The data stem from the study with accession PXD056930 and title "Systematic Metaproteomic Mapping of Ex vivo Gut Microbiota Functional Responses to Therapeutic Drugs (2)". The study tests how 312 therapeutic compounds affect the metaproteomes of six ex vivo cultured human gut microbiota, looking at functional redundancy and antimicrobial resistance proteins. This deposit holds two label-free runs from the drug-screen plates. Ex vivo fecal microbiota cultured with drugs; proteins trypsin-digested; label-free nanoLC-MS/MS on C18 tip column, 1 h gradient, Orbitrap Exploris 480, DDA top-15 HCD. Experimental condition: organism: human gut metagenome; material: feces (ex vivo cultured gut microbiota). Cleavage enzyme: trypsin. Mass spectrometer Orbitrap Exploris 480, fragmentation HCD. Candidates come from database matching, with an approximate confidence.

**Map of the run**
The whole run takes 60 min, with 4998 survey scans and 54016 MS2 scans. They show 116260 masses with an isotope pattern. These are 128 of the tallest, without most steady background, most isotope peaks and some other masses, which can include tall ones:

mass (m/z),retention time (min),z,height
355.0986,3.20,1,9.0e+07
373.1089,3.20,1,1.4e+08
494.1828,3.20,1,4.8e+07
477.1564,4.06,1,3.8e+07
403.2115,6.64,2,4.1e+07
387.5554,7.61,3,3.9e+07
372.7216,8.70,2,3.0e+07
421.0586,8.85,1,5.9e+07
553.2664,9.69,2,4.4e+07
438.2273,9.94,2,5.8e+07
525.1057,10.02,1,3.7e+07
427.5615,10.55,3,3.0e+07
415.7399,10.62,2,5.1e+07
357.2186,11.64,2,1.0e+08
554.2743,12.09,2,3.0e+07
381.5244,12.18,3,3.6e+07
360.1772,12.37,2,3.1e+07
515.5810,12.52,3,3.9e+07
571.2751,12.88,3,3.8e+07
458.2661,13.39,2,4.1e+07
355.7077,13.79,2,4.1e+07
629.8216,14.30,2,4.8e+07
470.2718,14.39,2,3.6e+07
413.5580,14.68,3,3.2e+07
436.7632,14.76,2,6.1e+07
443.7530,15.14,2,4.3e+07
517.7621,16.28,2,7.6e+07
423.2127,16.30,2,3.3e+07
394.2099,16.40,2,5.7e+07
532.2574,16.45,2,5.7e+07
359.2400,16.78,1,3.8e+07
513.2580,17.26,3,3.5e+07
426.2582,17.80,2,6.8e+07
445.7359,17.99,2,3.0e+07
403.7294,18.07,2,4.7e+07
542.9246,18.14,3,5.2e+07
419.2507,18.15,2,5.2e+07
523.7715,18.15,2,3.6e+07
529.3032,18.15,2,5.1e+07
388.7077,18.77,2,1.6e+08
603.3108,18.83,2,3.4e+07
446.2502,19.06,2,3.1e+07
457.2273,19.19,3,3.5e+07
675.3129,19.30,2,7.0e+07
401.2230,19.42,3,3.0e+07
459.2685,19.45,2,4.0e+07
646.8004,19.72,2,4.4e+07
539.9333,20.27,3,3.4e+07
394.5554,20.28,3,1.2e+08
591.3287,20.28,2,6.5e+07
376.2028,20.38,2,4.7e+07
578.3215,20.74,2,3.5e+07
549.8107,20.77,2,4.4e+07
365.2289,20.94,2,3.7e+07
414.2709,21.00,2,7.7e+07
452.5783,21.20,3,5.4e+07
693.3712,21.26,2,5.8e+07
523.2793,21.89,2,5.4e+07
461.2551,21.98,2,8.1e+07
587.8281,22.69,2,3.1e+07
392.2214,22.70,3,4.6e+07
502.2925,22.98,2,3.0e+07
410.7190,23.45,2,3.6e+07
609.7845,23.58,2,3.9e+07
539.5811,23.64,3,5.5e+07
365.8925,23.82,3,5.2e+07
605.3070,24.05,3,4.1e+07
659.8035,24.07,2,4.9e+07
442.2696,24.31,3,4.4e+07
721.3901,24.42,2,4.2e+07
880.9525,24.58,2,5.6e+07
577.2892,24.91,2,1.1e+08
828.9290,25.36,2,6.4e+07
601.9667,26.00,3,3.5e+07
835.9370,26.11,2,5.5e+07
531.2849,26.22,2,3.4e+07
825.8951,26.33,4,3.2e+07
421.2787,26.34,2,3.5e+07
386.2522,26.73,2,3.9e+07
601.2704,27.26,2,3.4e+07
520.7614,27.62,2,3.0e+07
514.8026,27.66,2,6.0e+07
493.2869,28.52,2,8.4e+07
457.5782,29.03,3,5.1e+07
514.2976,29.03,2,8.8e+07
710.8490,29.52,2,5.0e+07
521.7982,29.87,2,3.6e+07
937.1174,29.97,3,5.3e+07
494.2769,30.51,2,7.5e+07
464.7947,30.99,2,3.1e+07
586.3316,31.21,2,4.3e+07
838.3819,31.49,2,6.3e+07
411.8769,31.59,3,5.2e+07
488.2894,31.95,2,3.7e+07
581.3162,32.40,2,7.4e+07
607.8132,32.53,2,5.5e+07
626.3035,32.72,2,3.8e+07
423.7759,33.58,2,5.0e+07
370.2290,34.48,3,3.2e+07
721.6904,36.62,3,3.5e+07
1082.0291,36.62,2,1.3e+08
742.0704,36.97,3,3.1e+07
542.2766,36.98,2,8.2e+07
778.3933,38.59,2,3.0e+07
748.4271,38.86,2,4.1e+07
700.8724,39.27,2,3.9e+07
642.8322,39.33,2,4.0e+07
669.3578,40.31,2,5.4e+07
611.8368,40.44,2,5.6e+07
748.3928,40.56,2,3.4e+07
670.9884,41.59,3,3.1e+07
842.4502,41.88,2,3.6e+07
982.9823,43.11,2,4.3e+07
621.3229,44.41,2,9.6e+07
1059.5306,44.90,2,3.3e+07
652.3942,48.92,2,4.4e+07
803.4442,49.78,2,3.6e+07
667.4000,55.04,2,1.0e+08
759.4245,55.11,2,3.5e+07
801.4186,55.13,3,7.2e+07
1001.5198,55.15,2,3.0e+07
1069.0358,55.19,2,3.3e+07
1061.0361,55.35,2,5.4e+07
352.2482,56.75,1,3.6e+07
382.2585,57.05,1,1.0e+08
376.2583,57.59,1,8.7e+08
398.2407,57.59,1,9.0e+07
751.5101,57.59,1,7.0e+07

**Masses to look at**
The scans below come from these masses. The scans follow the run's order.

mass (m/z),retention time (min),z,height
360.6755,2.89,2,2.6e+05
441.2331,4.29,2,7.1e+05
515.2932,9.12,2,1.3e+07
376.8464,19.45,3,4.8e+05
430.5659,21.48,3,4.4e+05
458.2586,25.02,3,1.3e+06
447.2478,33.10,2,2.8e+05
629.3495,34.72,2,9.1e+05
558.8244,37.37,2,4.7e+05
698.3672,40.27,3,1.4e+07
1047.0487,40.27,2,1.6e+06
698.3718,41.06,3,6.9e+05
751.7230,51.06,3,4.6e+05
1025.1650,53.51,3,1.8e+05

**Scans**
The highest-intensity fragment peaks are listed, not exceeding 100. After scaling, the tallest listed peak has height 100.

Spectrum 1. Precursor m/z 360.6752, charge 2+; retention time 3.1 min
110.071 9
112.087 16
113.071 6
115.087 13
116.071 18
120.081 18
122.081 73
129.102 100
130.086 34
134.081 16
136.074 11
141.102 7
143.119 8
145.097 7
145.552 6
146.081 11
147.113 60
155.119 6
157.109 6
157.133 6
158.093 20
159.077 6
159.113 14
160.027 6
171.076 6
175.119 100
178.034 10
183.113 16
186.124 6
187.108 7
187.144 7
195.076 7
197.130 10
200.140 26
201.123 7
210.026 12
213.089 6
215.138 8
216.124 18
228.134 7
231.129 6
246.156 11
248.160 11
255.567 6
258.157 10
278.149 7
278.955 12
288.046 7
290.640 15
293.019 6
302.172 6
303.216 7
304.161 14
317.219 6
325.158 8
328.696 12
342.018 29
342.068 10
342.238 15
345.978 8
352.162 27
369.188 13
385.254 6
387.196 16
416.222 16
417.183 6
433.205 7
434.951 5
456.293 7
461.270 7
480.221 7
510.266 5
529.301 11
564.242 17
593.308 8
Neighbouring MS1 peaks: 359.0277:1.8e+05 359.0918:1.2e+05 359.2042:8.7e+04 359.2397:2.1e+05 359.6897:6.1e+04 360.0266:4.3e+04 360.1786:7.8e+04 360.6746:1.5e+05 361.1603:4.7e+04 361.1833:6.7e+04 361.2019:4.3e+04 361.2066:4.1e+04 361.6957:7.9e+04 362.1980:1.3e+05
Shortlist: no peptide assigned

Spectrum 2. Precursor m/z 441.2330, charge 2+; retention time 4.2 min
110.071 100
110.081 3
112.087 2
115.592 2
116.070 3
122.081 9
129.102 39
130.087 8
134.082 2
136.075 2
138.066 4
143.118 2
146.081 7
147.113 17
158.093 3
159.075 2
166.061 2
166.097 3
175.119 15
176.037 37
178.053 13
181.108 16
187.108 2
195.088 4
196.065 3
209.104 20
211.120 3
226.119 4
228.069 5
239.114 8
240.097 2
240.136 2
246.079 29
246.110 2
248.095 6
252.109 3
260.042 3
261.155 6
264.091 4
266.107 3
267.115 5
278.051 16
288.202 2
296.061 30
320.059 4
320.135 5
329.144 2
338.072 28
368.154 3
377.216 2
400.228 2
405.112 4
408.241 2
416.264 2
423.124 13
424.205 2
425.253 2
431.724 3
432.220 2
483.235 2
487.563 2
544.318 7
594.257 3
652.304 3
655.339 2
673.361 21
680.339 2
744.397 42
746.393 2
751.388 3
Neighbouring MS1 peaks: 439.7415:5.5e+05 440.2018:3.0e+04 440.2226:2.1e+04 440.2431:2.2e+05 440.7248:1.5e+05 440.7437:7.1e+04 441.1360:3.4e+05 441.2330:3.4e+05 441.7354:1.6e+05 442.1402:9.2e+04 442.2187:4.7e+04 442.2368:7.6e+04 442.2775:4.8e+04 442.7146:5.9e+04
Shortlist: {"HAEQQIR": "95%"}
Annotated peaks:
* 110.07 = imm(H)
* 744.40 = y6
* 673.36 = y5
* 209.10 = b2
* 181.11 = a2
* 175.12 = y1
* 544.32 = y4
* 320.14 = b3-H2O
* 158.09 = y1-NH3
* 594.26 = b5
* 432.22 = prec-H2O++
* 329.14 = int(AEQ)
* 112.09 = imm(R-NH3)
* 288.20 = y2
* 416.26 = y3

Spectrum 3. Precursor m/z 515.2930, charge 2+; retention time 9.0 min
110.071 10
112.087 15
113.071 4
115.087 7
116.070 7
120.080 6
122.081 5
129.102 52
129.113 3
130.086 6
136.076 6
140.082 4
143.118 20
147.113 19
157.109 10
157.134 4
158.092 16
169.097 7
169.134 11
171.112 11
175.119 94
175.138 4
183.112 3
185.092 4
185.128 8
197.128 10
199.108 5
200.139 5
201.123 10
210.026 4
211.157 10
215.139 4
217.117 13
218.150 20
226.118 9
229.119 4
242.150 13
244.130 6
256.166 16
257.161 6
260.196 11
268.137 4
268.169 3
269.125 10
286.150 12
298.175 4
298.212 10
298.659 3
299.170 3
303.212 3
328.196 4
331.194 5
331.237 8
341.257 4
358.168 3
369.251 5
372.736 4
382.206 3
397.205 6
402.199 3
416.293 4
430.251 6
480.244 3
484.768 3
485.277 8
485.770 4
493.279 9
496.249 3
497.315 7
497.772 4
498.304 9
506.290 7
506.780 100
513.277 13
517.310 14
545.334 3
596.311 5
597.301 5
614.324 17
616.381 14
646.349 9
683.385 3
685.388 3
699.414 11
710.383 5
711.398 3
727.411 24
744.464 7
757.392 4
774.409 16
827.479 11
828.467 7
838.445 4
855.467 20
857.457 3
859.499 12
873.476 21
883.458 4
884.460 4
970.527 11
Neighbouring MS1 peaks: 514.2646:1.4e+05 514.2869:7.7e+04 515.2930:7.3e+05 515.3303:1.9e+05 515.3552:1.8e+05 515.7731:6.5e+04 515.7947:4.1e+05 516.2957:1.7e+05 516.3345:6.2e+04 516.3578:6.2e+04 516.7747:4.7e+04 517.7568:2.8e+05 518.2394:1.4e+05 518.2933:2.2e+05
Shortlist: {"RVQETLQR": "99%"}
Annotated peaks:
* 506.78 = prec-NH3++
* 175.12 = y1
* 727.41 = b6
* 873.48 = y7
* 855.47 = b7
* 614.32 = b5
* 774.41 = y6
* 158.09 = y1-NH3
* 112.09 = imm(R-NH3)
* 517.31 = y4
* 513.28 = b4
* 286.15 = y2-NH3
* 699.41 = a6
* 157.11 = y1-H2O
* 646.35 = y5
* 506.29 = prec-H2O++
* 597.30 = b5-NH3
* 596.31 = b5-H2O
* 710.38 = b6-NH3
* 838.45 = b7-NH3
* 129.11 = a1
* 496.25 = b4-NH3
* 298.66 = b5-H2O++

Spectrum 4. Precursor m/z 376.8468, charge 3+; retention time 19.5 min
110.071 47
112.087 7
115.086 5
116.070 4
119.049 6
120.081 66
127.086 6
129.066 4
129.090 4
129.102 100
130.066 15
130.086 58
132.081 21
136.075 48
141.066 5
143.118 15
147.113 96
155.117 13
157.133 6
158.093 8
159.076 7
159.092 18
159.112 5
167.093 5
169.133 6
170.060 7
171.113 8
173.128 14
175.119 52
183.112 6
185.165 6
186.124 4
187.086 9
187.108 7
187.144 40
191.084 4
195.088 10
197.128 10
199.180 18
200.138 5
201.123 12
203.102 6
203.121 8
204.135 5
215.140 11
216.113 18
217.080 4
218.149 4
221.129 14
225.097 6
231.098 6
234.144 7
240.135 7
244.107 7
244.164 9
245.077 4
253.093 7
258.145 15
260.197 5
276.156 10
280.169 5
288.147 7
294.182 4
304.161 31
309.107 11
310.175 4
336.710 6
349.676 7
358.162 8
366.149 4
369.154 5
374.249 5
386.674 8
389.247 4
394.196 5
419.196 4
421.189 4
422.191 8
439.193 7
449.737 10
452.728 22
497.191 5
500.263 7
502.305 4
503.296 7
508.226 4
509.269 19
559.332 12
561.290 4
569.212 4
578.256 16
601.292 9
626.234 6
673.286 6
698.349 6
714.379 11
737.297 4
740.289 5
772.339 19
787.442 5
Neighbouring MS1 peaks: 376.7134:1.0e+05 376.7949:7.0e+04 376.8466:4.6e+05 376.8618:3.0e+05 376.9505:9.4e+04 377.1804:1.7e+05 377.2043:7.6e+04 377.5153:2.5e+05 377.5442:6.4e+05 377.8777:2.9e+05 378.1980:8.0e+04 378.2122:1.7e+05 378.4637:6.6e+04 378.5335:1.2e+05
Shortlist: {"LGWGHGNMEK": "99%"}
Annotated peaks:
* 129.10 = y1-H2O
* 147.11 = y1
* 130.09 = y1-NH3
* 110.07 = imm(H)
* 772.34 = y7
* 159.09 = imm(W)
* 578.26 = y5
* 143.12 = a2
* 130.07 = y2-NH3++
* 258.15 = y2-H2O
* 276.16 = y2
* 386.67 = y7++
* 171.11 = b2
* 358.16 = y6++
* 508.23 = y9++
* 366.15 = int(GHGN)

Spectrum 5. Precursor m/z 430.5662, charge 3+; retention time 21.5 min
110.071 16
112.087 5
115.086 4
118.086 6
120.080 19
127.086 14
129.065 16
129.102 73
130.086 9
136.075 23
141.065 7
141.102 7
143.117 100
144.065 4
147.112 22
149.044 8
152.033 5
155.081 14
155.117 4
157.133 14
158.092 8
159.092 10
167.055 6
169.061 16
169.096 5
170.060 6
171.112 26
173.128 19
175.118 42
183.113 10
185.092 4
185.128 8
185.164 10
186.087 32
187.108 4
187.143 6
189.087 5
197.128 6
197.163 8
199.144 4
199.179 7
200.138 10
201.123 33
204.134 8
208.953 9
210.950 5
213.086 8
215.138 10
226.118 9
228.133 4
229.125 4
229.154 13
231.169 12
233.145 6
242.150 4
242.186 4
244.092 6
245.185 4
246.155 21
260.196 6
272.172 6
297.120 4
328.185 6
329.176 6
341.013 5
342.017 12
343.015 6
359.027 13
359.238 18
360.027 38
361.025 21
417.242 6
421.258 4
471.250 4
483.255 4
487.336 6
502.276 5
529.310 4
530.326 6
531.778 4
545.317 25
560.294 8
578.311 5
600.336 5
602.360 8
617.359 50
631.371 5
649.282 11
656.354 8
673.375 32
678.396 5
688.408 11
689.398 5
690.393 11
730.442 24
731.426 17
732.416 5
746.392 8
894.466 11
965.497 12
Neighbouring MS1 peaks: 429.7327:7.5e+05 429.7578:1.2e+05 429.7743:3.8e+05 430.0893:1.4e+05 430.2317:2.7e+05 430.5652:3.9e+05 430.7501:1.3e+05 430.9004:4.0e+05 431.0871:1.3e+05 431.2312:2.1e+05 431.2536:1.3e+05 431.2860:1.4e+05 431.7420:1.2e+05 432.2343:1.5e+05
Shortlist: {"GIGPAYEDKIAR": "99%"}
Annotated peaks:
* 143.12 = a2
* 175.12 = y1
* 171.11 = b2
* 136.08 = imm(Y)
* 246.16 = y2
* 359.24 = y3
* 965.50 = y8
* 894.47 = y7
* 200.14 = a3
* 226.12 = int(GPA)
* 560.29 = y10++
* 158.09 = y1-NH3
* 602.36 = y5
* 487.34 = y4
* 112.09 = imm(R-NH3)
* 483.26 = y8++
* 228.13 = b3
* 229.13 = y2-NH3
* 531.78 = y9++

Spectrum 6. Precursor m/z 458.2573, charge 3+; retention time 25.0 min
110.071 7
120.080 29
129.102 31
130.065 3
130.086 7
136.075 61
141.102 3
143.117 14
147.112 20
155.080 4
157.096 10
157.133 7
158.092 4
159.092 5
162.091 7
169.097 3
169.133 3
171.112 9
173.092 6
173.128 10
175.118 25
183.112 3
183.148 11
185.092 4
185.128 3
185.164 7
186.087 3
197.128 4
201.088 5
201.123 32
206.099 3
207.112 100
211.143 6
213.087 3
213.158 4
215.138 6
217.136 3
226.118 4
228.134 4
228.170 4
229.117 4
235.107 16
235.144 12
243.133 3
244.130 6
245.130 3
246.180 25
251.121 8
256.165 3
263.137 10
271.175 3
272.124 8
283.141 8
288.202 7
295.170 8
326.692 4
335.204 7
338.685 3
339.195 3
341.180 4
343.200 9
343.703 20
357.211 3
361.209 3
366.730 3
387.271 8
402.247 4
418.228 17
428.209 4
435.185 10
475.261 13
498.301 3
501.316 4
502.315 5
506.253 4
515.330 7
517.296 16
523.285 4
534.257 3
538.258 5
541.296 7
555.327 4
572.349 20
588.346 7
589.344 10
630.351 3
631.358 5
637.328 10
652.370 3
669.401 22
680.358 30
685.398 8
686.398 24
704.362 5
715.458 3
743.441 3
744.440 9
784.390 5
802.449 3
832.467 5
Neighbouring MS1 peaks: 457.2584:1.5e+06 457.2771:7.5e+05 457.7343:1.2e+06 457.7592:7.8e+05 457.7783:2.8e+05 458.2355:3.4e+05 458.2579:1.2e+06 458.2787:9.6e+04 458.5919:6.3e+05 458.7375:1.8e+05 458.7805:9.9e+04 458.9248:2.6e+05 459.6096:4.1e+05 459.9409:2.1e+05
Shortlist: {"SPDKIYPGQVLR": "99%"}
Annotated peaks:
* 136.08 = imm(Y)
* 175.12 = y1
* 669.40 = y6
* 572.35 = y5
* 157.10 = a2
* 387.27 = y3
* 272.12 = a3
* 283.14 = int(PGQ)
* 335.20 = y6++
* 515.33 = y4
* 541.30 = b5
* 288.20 = y2
* 832.47 = y7
* 704.36 = b6
* 784.39 = b7-NH3
* 428.21 = b4
* 555.33 = y5-NH3
* 341.18 = int(PDK)
* 158.09 = y1-NH3
* 326.69 = y6-NH3++
* 523.29 = b5-H2O
* 185.09 = b2
* 357.21 = int(DKI)
* 652.37 = y6-NH3
* 498.30 = y4-NH3
* 271.18 = y2-NH3
* 206.10 = b4-NH3++

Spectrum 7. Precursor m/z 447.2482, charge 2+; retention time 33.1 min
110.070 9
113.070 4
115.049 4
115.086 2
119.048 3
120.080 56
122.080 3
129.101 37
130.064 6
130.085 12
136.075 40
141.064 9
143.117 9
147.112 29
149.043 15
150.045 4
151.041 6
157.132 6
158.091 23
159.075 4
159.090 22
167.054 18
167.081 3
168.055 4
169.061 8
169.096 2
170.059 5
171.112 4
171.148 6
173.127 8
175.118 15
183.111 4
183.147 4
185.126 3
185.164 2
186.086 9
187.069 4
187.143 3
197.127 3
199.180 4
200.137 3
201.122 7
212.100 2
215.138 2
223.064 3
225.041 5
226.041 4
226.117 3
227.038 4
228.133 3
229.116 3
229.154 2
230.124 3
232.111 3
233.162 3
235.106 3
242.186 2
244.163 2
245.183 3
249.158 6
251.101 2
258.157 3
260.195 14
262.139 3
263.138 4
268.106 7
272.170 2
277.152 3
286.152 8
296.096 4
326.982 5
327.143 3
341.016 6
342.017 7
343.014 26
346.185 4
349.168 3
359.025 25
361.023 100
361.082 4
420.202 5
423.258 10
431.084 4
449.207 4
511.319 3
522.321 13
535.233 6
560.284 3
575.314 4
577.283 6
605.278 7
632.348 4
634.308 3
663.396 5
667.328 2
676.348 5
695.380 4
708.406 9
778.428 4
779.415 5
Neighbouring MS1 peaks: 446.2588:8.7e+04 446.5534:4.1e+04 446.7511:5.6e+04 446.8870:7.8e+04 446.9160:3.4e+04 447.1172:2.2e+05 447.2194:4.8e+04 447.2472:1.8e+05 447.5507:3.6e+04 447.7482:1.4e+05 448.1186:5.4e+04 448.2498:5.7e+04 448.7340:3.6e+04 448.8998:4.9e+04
Shortlist: {"NAWVYLK": "98%"}
Annotated peaks:
* 136.08 = imm(Y)
* 129.10 = y1-H2O
* 147.11 = y1
* 158.09 = a2
* 159.09 = imm(W)
* 260.20 = y2
* 522.32 = y4
* 130.09 = y1-NH3
* 423.26 = y3
* 186.09 = b2
* 708.41 = y5
* 169.06 = b2-NH3
* 242.19 = y2-H2O

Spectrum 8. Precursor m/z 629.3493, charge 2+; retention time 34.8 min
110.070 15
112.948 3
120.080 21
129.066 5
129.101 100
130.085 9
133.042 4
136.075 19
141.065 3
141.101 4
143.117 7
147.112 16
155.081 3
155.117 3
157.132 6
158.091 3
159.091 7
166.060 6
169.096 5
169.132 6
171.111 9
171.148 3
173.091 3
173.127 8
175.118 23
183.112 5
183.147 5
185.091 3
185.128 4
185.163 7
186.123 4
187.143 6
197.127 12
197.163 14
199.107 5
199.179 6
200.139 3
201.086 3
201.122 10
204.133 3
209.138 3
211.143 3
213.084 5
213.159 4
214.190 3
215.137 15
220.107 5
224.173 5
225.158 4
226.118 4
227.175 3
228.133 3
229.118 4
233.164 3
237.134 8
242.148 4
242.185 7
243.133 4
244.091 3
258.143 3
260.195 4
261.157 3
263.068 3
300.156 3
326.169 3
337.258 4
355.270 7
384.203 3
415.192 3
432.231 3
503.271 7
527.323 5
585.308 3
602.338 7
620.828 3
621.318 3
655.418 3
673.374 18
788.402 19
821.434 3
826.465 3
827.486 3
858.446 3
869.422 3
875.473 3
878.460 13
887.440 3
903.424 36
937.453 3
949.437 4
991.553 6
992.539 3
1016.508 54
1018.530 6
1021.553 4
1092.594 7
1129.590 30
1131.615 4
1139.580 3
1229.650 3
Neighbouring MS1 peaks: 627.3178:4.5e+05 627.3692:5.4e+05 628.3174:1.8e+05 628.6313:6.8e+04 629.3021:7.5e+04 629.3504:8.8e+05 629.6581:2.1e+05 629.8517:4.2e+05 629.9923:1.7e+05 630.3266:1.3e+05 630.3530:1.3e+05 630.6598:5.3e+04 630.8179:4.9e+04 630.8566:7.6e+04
Shortlist: {"KLIDDAVAWAR": "99%"}
Annotated peaks:
* 1016.51 = y9
* 903.42 = y8
* 1129.59 = y10
* 175.12 = y1
* 788.40 = y7
* 673.37 = y6
* 503.27 = y4
* 242.19 = b2
* 602.34 = y5
* 159.09 = imm(W)
* 355.27 = b3
* 224.17 = b2-H2O
* 225.16 = b2-NH3
* 242.15 = int(AVA)
* 337.26 = b3-H2O
* 158.09 = y1-NH3
* 826.47 = b8
* 432.23 = y3
* 585.31 = y5-NH3
* 620.83 = prec-NH3++
* 214.19 = a2

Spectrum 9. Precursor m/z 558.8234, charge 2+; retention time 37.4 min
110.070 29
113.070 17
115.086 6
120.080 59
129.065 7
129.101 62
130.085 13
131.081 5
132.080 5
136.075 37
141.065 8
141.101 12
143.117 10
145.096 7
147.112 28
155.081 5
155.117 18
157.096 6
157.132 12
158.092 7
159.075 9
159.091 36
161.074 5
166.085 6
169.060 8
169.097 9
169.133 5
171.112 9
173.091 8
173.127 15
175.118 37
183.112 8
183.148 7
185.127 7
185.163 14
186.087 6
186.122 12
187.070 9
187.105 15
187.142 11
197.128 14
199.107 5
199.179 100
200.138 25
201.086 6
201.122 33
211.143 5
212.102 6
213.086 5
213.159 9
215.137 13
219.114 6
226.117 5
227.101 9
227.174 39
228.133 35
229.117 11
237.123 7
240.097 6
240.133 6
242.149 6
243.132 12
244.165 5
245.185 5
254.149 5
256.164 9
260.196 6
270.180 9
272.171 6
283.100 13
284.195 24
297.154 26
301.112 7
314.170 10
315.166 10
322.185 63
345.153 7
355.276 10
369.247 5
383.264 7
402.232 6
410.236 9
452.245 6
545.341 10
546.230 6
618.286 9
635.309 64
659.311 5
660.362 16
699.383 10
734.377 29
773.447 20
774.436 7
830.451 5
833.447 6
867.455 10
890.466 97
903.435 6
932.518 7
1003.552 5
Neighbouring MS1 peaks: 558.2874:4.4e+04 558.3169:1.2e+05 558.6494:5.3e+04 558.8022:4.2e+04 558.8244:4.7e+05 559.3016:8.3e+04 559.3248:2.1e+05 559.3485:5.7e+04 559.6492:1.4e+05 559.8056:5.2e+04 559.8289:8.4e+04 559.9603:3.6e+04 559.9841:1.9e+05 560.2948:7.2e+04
Shortlist: {"LIGVVPTDFR": "99%"}
Annotated peaks:
* 199.18 = a2
* 890.47 = y8
* 635.31 = y5
* 322.19 = y2
* 120.08 = imm(F)
* 227.17 = b2
* 175.12 = y1
* 734.38 = y6
* 284.20 = b3
* 618.29 = y5-NH3
* 256.16 = int(GVV)
* 270.18 = int(IGV)
* 383.26 = b4
* 158.09 = y1-NH3
* 833.45 = y7
* 1003.55 = y9
* 369.25 = int(IGVV)

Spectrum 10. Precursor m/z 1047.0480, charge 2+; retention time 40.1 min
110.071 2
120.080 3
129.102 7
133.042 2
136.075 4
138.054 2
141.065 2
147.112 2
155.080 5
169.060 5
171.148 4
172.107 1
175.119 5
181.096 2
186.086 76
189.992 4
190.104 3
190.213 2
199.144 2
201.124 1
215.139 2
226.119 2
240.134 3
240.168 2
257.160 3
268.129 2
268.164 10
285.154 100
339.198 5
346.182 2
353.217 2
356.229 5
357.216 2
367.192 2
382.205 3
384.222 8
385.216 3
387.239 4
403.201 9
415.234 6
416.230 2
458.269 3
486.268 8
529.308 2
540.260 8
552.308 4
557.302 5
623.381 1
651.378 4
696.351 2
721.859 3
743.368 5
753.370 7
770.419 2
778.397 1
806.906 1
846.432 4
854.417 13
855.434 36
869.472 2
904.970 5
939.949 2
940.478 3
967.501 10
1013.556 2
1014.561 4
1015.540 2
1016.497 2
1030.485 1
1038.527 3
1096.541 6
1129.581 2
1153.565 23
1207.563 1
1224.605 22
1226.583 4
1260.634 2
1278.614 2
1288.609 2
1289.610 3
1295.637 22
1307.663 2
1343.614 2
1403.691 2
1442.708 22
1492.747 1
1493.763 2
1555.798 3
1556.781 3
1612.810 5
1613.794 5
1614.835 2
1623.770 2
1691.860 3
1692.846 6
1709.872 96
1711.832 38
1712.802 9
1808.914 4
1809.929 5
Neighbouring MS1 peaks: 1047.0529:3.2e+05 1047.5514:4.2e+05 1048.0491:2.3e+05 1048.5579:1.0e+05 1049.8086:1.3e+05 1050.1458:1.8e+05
Shortlist: {"GQVVPGLFAAGEITGGVHGGNR": "99%"}
Annotated peaks:
* 285.15 = b3
* 1709.87 = y18
* 186.09 = b2
* 855.43 = y18++
* 1153.57 = y12
* 1295.64 = y14
* 1224.61 = y13
* 1442.71 = y15
* 854.42 = y9
* 967.50 = y10
* 268.16 = int(PGL)
* 403.20 = y4
* 384.22 = b4
* 540.26 = y5
* 486.27 = int(PGLFA)
* 753.37 = y8
* 1096.54 = y11
* 1692.85 = y18-NH3
* 415.23 = int(PGLF)
* 356.23 = a4
* 557.30 = int(PGLFAA)
* 155.08 = int(PG)
* 904.97 = y19++
* 1612.81 = y17
* 1809.93 = y19 13C
* 175.12 = y1
* 169.06 = b2-NH3
* 846.43 = y18-H2O++
* 651.38 = b7
* 171.15 = int(VV-CO)
* 1808.91 = y19
* 257.16 = a3
* 120.08 = imm(F)
* 1555.80 = y16
* 721.86 = y15++
* 1691.86 = y18-H2O
* 1038.53 = prec-NH3++
* 346.18 = y3
* 268.13 = b3-NH3
* 367.19 = b4-NH3
* 199.14 = int(VV)
* 1278.61 = y14-NH3
* 110.07 = imm(H)
* 215.14 = int(IT)
* 353.22 = int(VVPG)
* 696.35 = y7
* 1207.56 = y13-NH3
* 806.91 = y17++
* 778.40 = y16++
* 623.38 = a7

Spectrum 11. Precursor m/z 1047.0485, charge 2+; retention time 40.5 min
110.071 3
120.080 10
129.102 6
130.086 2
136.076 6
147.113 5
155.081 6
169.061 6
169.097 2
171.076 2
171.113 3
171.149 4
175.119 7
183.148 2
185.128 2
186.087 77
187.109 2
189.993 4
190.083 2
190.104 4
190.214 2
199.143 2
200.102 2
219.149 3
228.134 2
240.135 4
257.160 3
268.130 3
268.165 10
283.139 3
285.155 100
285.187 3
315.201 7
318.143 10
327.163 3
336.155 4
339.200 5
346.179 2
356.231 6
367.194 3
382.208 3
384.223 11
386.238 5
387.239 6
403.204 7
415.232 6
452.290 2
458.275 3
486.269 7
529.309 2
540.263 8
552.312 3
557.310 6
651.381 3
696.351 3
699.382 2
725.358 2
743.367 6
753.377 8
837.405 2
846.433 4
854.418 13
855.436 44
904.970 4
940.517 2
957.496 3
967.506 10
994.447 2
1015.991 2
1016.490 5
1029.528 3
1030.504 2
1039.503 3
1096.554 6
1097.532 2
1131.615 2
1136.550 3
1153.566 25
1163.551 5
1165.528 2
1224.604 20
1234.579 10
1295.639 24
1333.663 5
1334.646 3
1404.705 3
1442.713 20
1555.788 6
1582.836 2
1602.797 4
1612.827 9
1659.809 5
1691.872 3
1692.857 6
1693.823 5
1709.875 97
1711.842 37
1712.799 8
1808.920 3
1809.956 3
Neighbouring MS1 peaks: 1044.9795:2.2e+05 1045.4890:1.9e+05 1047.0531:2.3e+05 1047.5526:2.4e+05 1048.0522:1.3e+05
The same precursor as scan 10 and at about the same time. Shared peaks include that scan's y14, y15, y16, y17, y18, y18++, y19 and y19++.
Shortlist: {"GQVVPGLFAAGEITGGVHGGNR": "99%"}
Annotated peaks:
* 285.16 = b3
* 1709.88 = y18
* 186.09 = b2
* 855.44 = y18++
* 1153.57 = y12
* 1295.64 = y14
* 1224.60 = y13
* 1442.71 = y15
* 854.42 = y9
* 384.22 = b4
* 268.17 = int(PGL)
* 120.08 = imm(F)
* 967.51 = y10
* 1612.83 = y17
* 540.26 = y5
* 753.38 = y8
* 403.20 = y4
* 175.12 = y1
* 486.27 = int(PGLFA)
* 169.06 = b2-NH3
* 155.08 = int(PG)
* 1692.86 = y18-NH3
* 356.23 = a4
* 1096.55 = y11
* 557.31 = int(PGLFAA)
* 415.23 = int(PGLF)
* 1555.79 = y16
* 904.97 = y19++
* 171.15 = int(VV-CO)
* 846.43 = y18-H2O++
* 1808.92 = y19
* 651.38 = b7
* 257.16 = a3
* 1691.87 = y18-H2O
* 268.13 = b3-NH3
* 110.07 = imm(H)
* 171.11 = int(GL)
* 696.35 = y7
* 367.19 = b4-NH3
* 1136.55 = y12-NH3
* 200.10 = int(AAG)
* 346.18 = y3
* 199.14 = int(VV)
* 837.41 = y9-NH3
* 940.52 = b10
* 228.13 = int(QV)

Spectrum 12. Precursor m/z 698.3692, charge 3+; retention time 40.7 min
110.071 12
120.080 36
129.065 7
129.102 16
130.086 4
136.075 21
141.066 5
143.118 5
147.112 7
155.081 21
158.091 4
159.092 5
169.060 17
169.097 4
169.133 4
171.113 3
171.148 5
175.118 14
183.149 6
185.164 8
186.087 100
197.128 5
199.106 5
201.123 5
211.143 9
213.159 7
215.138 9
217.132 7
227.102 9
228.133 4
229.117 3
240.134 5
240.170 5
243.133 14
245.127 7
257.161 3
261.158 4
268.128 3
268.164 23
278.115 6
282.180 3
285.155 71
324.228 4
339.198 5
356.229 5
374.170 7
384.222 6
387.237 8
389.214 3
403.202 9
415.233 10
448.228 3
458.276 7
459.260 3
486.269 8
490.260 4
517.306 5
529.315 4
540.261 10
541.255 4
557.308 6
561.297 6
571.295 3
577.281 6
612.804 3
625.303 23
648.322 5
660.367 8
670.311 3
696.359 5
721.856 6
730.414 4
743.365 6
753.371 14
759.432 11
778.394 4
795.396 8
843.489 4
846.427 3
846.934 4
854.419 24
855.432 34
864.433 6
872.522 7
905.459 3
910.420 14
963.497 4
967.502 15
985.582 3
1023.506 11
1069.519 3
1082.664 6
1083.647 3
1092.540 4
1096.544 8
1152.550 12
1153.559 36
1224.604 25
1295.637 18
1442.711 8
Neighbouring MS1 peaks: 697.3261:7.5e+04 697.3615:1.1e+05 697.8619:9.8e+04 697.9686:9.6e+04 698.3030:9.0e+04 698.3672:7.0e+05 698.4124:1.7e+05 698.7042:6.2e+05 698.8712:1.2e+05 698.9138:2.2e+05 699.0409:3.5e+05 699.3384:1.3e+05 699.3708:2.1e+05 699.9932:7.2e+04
The same neutral mass as scan 11, at another charge and at about the same time. The peaks in common include scan 11's y9, y10, y11, y12, y13, y14, y15 and y18++.
Shortlist: {"GQVVPGLFAAGEITGGVHGGNR": "99%"}
Annotated peaks:
* 186.09 = b2
* 285.16 = b3
* 1153.56 = y12
* 120.08 = imm(F)
* 855.43 = y18++
* 1224.60 = y13
* 854.42 = y9
* 268.16 = int(PGL)
* 155.08 = int(PG)
* 1295.64 = y14
* 169.06 = b2-NH3
* 967.50 = y10
* 175.12 = y1
* 753.37 = y8
* 110.07 = imm(H)
* 540.26 = y5
* 415.23 = int(PGLF)
* 403.20 = y4
* 215.14 = int(IT)
* 486.27 = int(PGLFA)
* 1096.54 = y11
* 1442.71 = y15
* 129.07 = int(AG)
* 557.31 = int(PGLFAA)
* 721.86 = y15++
* 577.28 = y12++
* 384.22 = b4
* 197.13 = int(VP)
* 143.12 = int(GL-CO)
* 648.32 = y14++
* 356.23 = a4
* 261.16 = int(LF)
* 228.13 = int(QV)
* 169.13 = int(VP-CO)
* 846.93 = y18-H2O++ 13C
* 158.09 = a2
* 778.39 = y16++
* 171.11 = int(GL)
* 846.43 = y18-H2O++
* 257.16 = a3
* 268.13 = b3-NH3
* 612.80 = y13++
Probably co-isolated: LEAPLIVVATQGGK, charge 2, m/z 698.41; its peaks: y1 147.11, b2 243.13, y4 389.21, y5 490.26, y6 561.30, y7 660.37, y8 759.43

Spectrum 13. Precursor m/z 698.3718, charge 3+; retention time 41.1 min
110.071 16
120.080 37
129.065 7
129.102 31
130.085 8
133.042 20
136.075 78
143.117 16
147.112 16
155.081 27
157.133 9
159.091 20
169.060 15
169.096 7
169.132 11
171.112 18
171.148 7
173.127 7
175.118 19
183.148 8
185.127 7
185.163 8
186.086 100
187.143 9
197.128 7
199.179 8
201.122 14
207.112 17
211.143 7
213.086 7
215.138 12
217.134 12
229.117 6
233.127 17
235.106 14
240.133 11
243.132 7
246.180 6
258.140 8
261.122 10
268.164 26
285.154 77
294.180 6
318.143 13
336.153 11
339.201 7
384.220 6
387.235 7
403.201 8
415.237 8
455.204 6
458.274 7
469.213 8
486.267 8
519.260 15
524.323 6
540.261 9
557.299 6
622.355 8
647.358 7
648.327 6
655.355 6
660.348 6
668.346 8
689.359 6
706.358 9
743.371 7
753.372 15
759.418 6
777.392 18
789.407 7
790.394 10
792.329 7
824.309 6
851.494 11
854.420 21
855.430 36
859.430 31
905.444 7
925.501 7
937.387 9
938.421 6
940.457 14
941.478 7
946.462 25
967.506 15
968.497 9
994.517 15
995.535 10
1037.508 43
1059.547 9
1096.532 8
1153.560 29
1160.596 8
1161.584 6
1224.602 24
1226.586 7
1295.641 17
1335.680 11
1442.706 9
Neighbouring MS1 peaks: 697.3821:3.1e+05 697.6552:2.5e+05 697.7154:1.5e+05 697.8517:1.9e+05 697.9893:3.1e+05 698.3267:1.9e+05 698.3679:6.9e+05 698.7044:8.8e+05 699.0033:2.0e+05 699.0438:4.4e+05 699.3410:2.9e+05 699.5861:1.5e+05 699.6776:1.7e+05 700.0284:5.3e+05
The same precursor as scan 12 and at about the same time. Recurring here: that scan's y10, y11, y12, y13, y14, y14++, y15 and y18++.
Shortlist: {"GQVVPGLFAAGEITGGVHGGNR": "99%"}
Annotated peaks:
* 186.09 = b2
* 285.15 = b3
* 120.08 = imm(F)
* 855.43 = y18++
* 1153.56 = y12
* 268.16 = int(PGL)
* 1224.60 = y13
* 854.42 = y9
* 175.12 = y1
* 1295.64 = y14
* 110.07 = imm(H)
* 967.51 = y10
* 169.06 = b2-NH3
* 753.37 = y8
* 1442.71 = y15
* 540.26 = y5
* 486.27 = int(PGLFA)
* 1096.53 = y11
* 403.20 = y4
* 384.22 = b4
* 648.33 = y14++
Probably co-isolated: AYTLSPDVLEMR, charge 2, m/z 697.85; its peaks: b2 235.11, b3 336.15, y7 859.43, y8 946.46, y9 1059.55, y10 1160.60

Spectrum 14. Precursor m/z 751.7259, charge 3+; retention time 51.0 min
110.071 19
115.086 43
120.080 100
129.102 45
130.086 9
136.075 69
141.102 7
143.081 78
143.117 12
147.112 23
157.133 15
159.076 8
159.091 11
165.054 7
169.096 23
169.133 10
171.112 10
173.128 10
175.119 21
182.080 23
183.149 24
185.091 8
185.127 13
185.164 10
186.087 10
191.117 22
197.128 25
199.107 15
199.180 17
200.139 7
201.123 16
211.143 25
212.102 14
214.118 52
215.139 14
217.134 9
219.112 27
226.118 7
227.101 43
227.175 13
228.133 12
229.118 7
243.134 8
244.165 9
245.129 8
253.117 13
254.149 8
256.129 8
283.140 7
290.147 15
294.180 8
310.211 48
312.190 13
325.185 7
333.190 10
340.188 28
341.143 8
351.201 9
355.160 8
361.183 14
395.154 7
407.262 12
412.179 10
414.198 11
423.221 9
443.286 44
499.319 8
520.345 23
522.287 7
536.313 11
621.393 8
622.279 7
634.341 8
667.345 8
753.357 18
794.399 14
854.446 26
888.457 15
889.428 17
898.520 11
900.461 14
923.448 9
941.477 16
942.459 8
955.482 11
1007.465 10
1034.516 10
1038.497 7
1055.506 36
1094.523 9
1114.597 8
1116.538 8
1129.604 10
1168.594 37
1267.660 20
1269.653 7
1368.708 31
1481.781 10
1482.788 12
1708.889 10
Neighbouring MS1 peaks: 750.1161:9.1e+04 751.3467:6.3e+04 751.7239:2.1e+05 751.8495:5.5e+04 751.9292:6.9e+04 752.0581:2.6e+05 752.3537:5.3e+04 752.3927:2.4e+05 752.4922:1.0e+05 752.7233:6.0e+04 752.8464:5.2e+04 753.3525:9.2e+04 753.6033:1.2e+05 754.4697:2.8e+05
Shortlist: {"AAAFANPELTVLNFEEGKGFK": "99%"}
Annotated peaks:
* 120.08 = imm(F)
* 143.08 = b2
* 214.12 = b3
* 129.10 = y1-H2O
* 115.09 = a2
* 1168.59 = y10
* 1055.51 = y9
* 1368.71 = y12
* 340.19 = int(PEL)
* 854.45 = y15++
* 147.11 = y1
* 1267.66 = y11
* 941.48 = y8
* 290.15 = int(AAF)
* 361.18 = b4
* 794.40 = y7
* 1482.79 = y13 13C
* 536.31 = y5
* 1481.78 = y13
* 333.19 = y3-H2O
* 412.18 = int(ANPE)
* 351.20 = y3
* 130.09 = y1-NH3
* 294.18 = y2
* 634.34 = y11++
* 341.14 = int(NPE)
* 283.14 = int(ANP)

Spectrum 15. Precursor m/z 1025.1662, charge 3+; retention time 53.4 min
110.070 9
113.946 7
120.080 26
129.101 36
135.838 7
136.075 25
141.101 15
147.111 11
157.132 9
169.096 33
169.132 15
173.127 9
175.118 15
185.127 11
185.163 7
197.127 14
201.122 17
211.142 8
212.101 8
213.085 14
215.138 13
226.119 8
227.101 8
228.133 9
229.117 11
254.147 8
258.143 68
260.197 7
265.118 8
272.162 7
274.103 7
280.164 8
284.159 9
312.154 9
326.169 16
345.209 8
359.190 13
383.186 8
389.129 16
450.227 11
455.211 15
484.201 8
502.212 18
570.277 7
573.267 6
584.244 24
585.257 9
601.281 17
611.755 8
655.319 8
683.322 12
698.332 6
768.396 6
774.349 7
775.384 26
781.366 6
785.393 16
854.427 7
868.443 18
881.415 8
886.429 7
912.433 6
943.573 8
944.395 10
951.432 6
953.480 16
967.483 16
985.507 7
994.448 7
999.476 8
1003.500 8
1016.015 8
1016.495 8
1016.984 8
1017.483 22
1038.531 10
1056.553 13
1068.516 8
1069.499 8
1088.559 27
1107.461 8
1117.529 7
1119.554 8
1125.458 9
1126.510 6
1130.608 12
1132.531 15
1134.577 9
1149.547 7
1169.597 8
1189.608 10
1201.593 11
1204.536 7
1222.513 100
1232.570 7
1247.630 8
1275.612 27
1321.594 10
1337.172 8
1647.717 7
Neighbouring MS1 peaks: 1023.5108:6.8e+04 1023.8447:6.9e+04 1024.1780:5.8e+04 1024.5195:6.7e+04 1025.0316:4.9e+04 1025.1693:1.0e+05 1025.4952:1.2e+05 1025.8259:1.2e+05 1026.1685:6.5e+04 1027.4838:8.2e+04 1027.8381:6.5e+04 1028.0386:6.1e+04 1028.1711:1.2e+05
Shortlist: {"SGEDIVLATVALPVEEEVPSAEGEAAETPAA plus a sodium ion in place of a proton (+21.982 Da), site not determined": "40%"}
Annotated peaks:
* 1222.51 = y13
* 258.14 = y3
* 502.21 = b5
* 868.44 = b9-H2O
* 601.28 = b6
* 389.13 = b4
* 785.39 = b8
* 326.17 = int(PVE)
* 455.21 = int(PVEE)
* 359.19 = y4
* 1056.55 = b11
* 683.32 = int(PVEEEV)
* 1321.59 = y14
* 1038.53 = b11-H2O
* 1125.46 = y12
* 284.16 = int(VPS)
* 484.20 = b5-H2O
* 1107.46 = y12-H2O
* 274.10 = b3
* 985.51 = b10

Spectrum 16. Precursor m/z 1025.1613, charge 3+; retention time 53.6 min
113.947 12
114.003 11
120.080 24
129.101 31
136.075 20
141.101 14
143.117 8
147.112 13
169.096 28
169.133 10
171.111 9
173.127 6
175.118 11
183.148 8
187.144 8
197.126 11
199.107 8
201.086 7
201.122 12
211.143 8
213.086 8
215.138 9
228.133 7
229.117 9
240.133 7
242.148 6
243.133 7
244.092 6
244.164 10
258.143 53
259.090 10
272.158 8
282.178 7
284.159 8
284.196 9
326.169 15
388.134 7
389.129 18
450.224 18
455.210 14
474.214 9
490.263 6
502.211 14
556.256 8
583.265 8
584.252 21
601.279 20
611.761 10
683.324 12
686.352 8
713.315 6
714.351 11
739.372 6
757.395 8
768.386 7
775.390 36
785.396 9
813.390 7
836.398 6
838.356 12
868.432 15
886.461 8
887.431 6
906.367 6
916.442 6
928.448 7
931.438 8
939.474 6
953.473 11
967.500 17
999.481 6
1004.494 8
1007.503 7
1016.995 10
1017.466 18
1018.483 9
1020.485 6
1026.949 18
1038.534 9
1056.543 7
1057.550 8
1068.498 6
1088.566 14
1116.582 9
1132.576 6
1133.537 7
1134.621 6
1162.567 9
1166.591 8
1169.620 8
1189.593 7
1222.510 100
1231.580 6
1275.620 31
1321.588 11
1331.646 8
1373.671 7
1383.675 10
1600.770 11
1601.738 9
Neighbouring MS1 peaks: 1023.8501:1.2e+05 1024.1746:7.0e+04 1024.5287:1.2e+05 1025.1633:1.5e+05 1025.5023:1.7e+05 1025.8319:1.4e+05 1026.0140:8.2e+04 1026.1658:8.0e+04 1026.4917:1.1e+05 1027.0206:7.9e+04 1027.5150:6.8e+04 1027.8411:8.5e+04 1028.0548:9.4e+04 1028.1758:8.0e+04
Shortlist: {"SGEDIVLATVALPVEEEVPSAEGEAAETPAA + a sodium ion in place of a proton (+21.982 Da) (site open)": "40%"}
Annotated peaks:
* 1222.51 = y13
* 258.14 = y3
* 584.25 = int(PVEEE)
* 601.28 = b6
* 389.13 = b4
* 967.50 = b10-H2O
* 868.43 = b9-H2O
* 326.17 = int(PVE)
* 502.21 = b5
* 455.21 = int(PVEE)
* 683.32 = int(PVEEEV)
* 838.36 = y9
* 1321.59 = y14
* 714.35 = b7
* 474.21 = a5
* 785.40 = b8
* 1038.53 = b11-H2O
* 284.20 = int(VLA)
* 272.16 = int(ATV)
* 583.27 = b6-H2O
* 284.16 = int(VPS)
* 1169.62 = b12
* 1057.55 = b11 13C
* 886.46 = b9
* 282.18 = int(ALP)
* 240.13 = y3-H2O
* 1056.54 = b11
* 388.13 = int(EEE)

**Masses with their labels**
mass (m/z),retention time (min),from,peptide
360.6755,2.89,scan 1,unassigned
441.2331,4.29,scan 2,HAEQQIR
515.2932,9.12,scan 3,RVQETLQR
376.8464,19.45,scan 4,LGWGHGNMEK
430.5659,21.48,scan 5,GIGPAYEDKIAR
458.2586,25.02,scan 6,SPDKIYPGQVLR
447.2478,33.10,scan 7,NAWVYLK
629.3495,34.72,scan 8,KLIDDAVAWAR
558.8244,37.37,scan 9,LIGVVPTDFR
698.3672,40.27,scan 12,GQVVPGLFAAGEITGGVHGGNR
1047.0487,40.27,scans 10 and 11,GQVVPGLFAAGEITGGVHGGNR
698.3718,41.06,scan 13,GQVVPGLFAAGEITGGVHGGNR
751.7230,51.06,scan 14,AAAFANPELTVLNFEEGKGFK
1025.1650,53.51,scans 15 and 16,SGEDIVLATVALPVEEEVPSAEGEAAETPAA with a sodium ion in place of a proton (+21.982 Da) (unlocalised) (only a guess)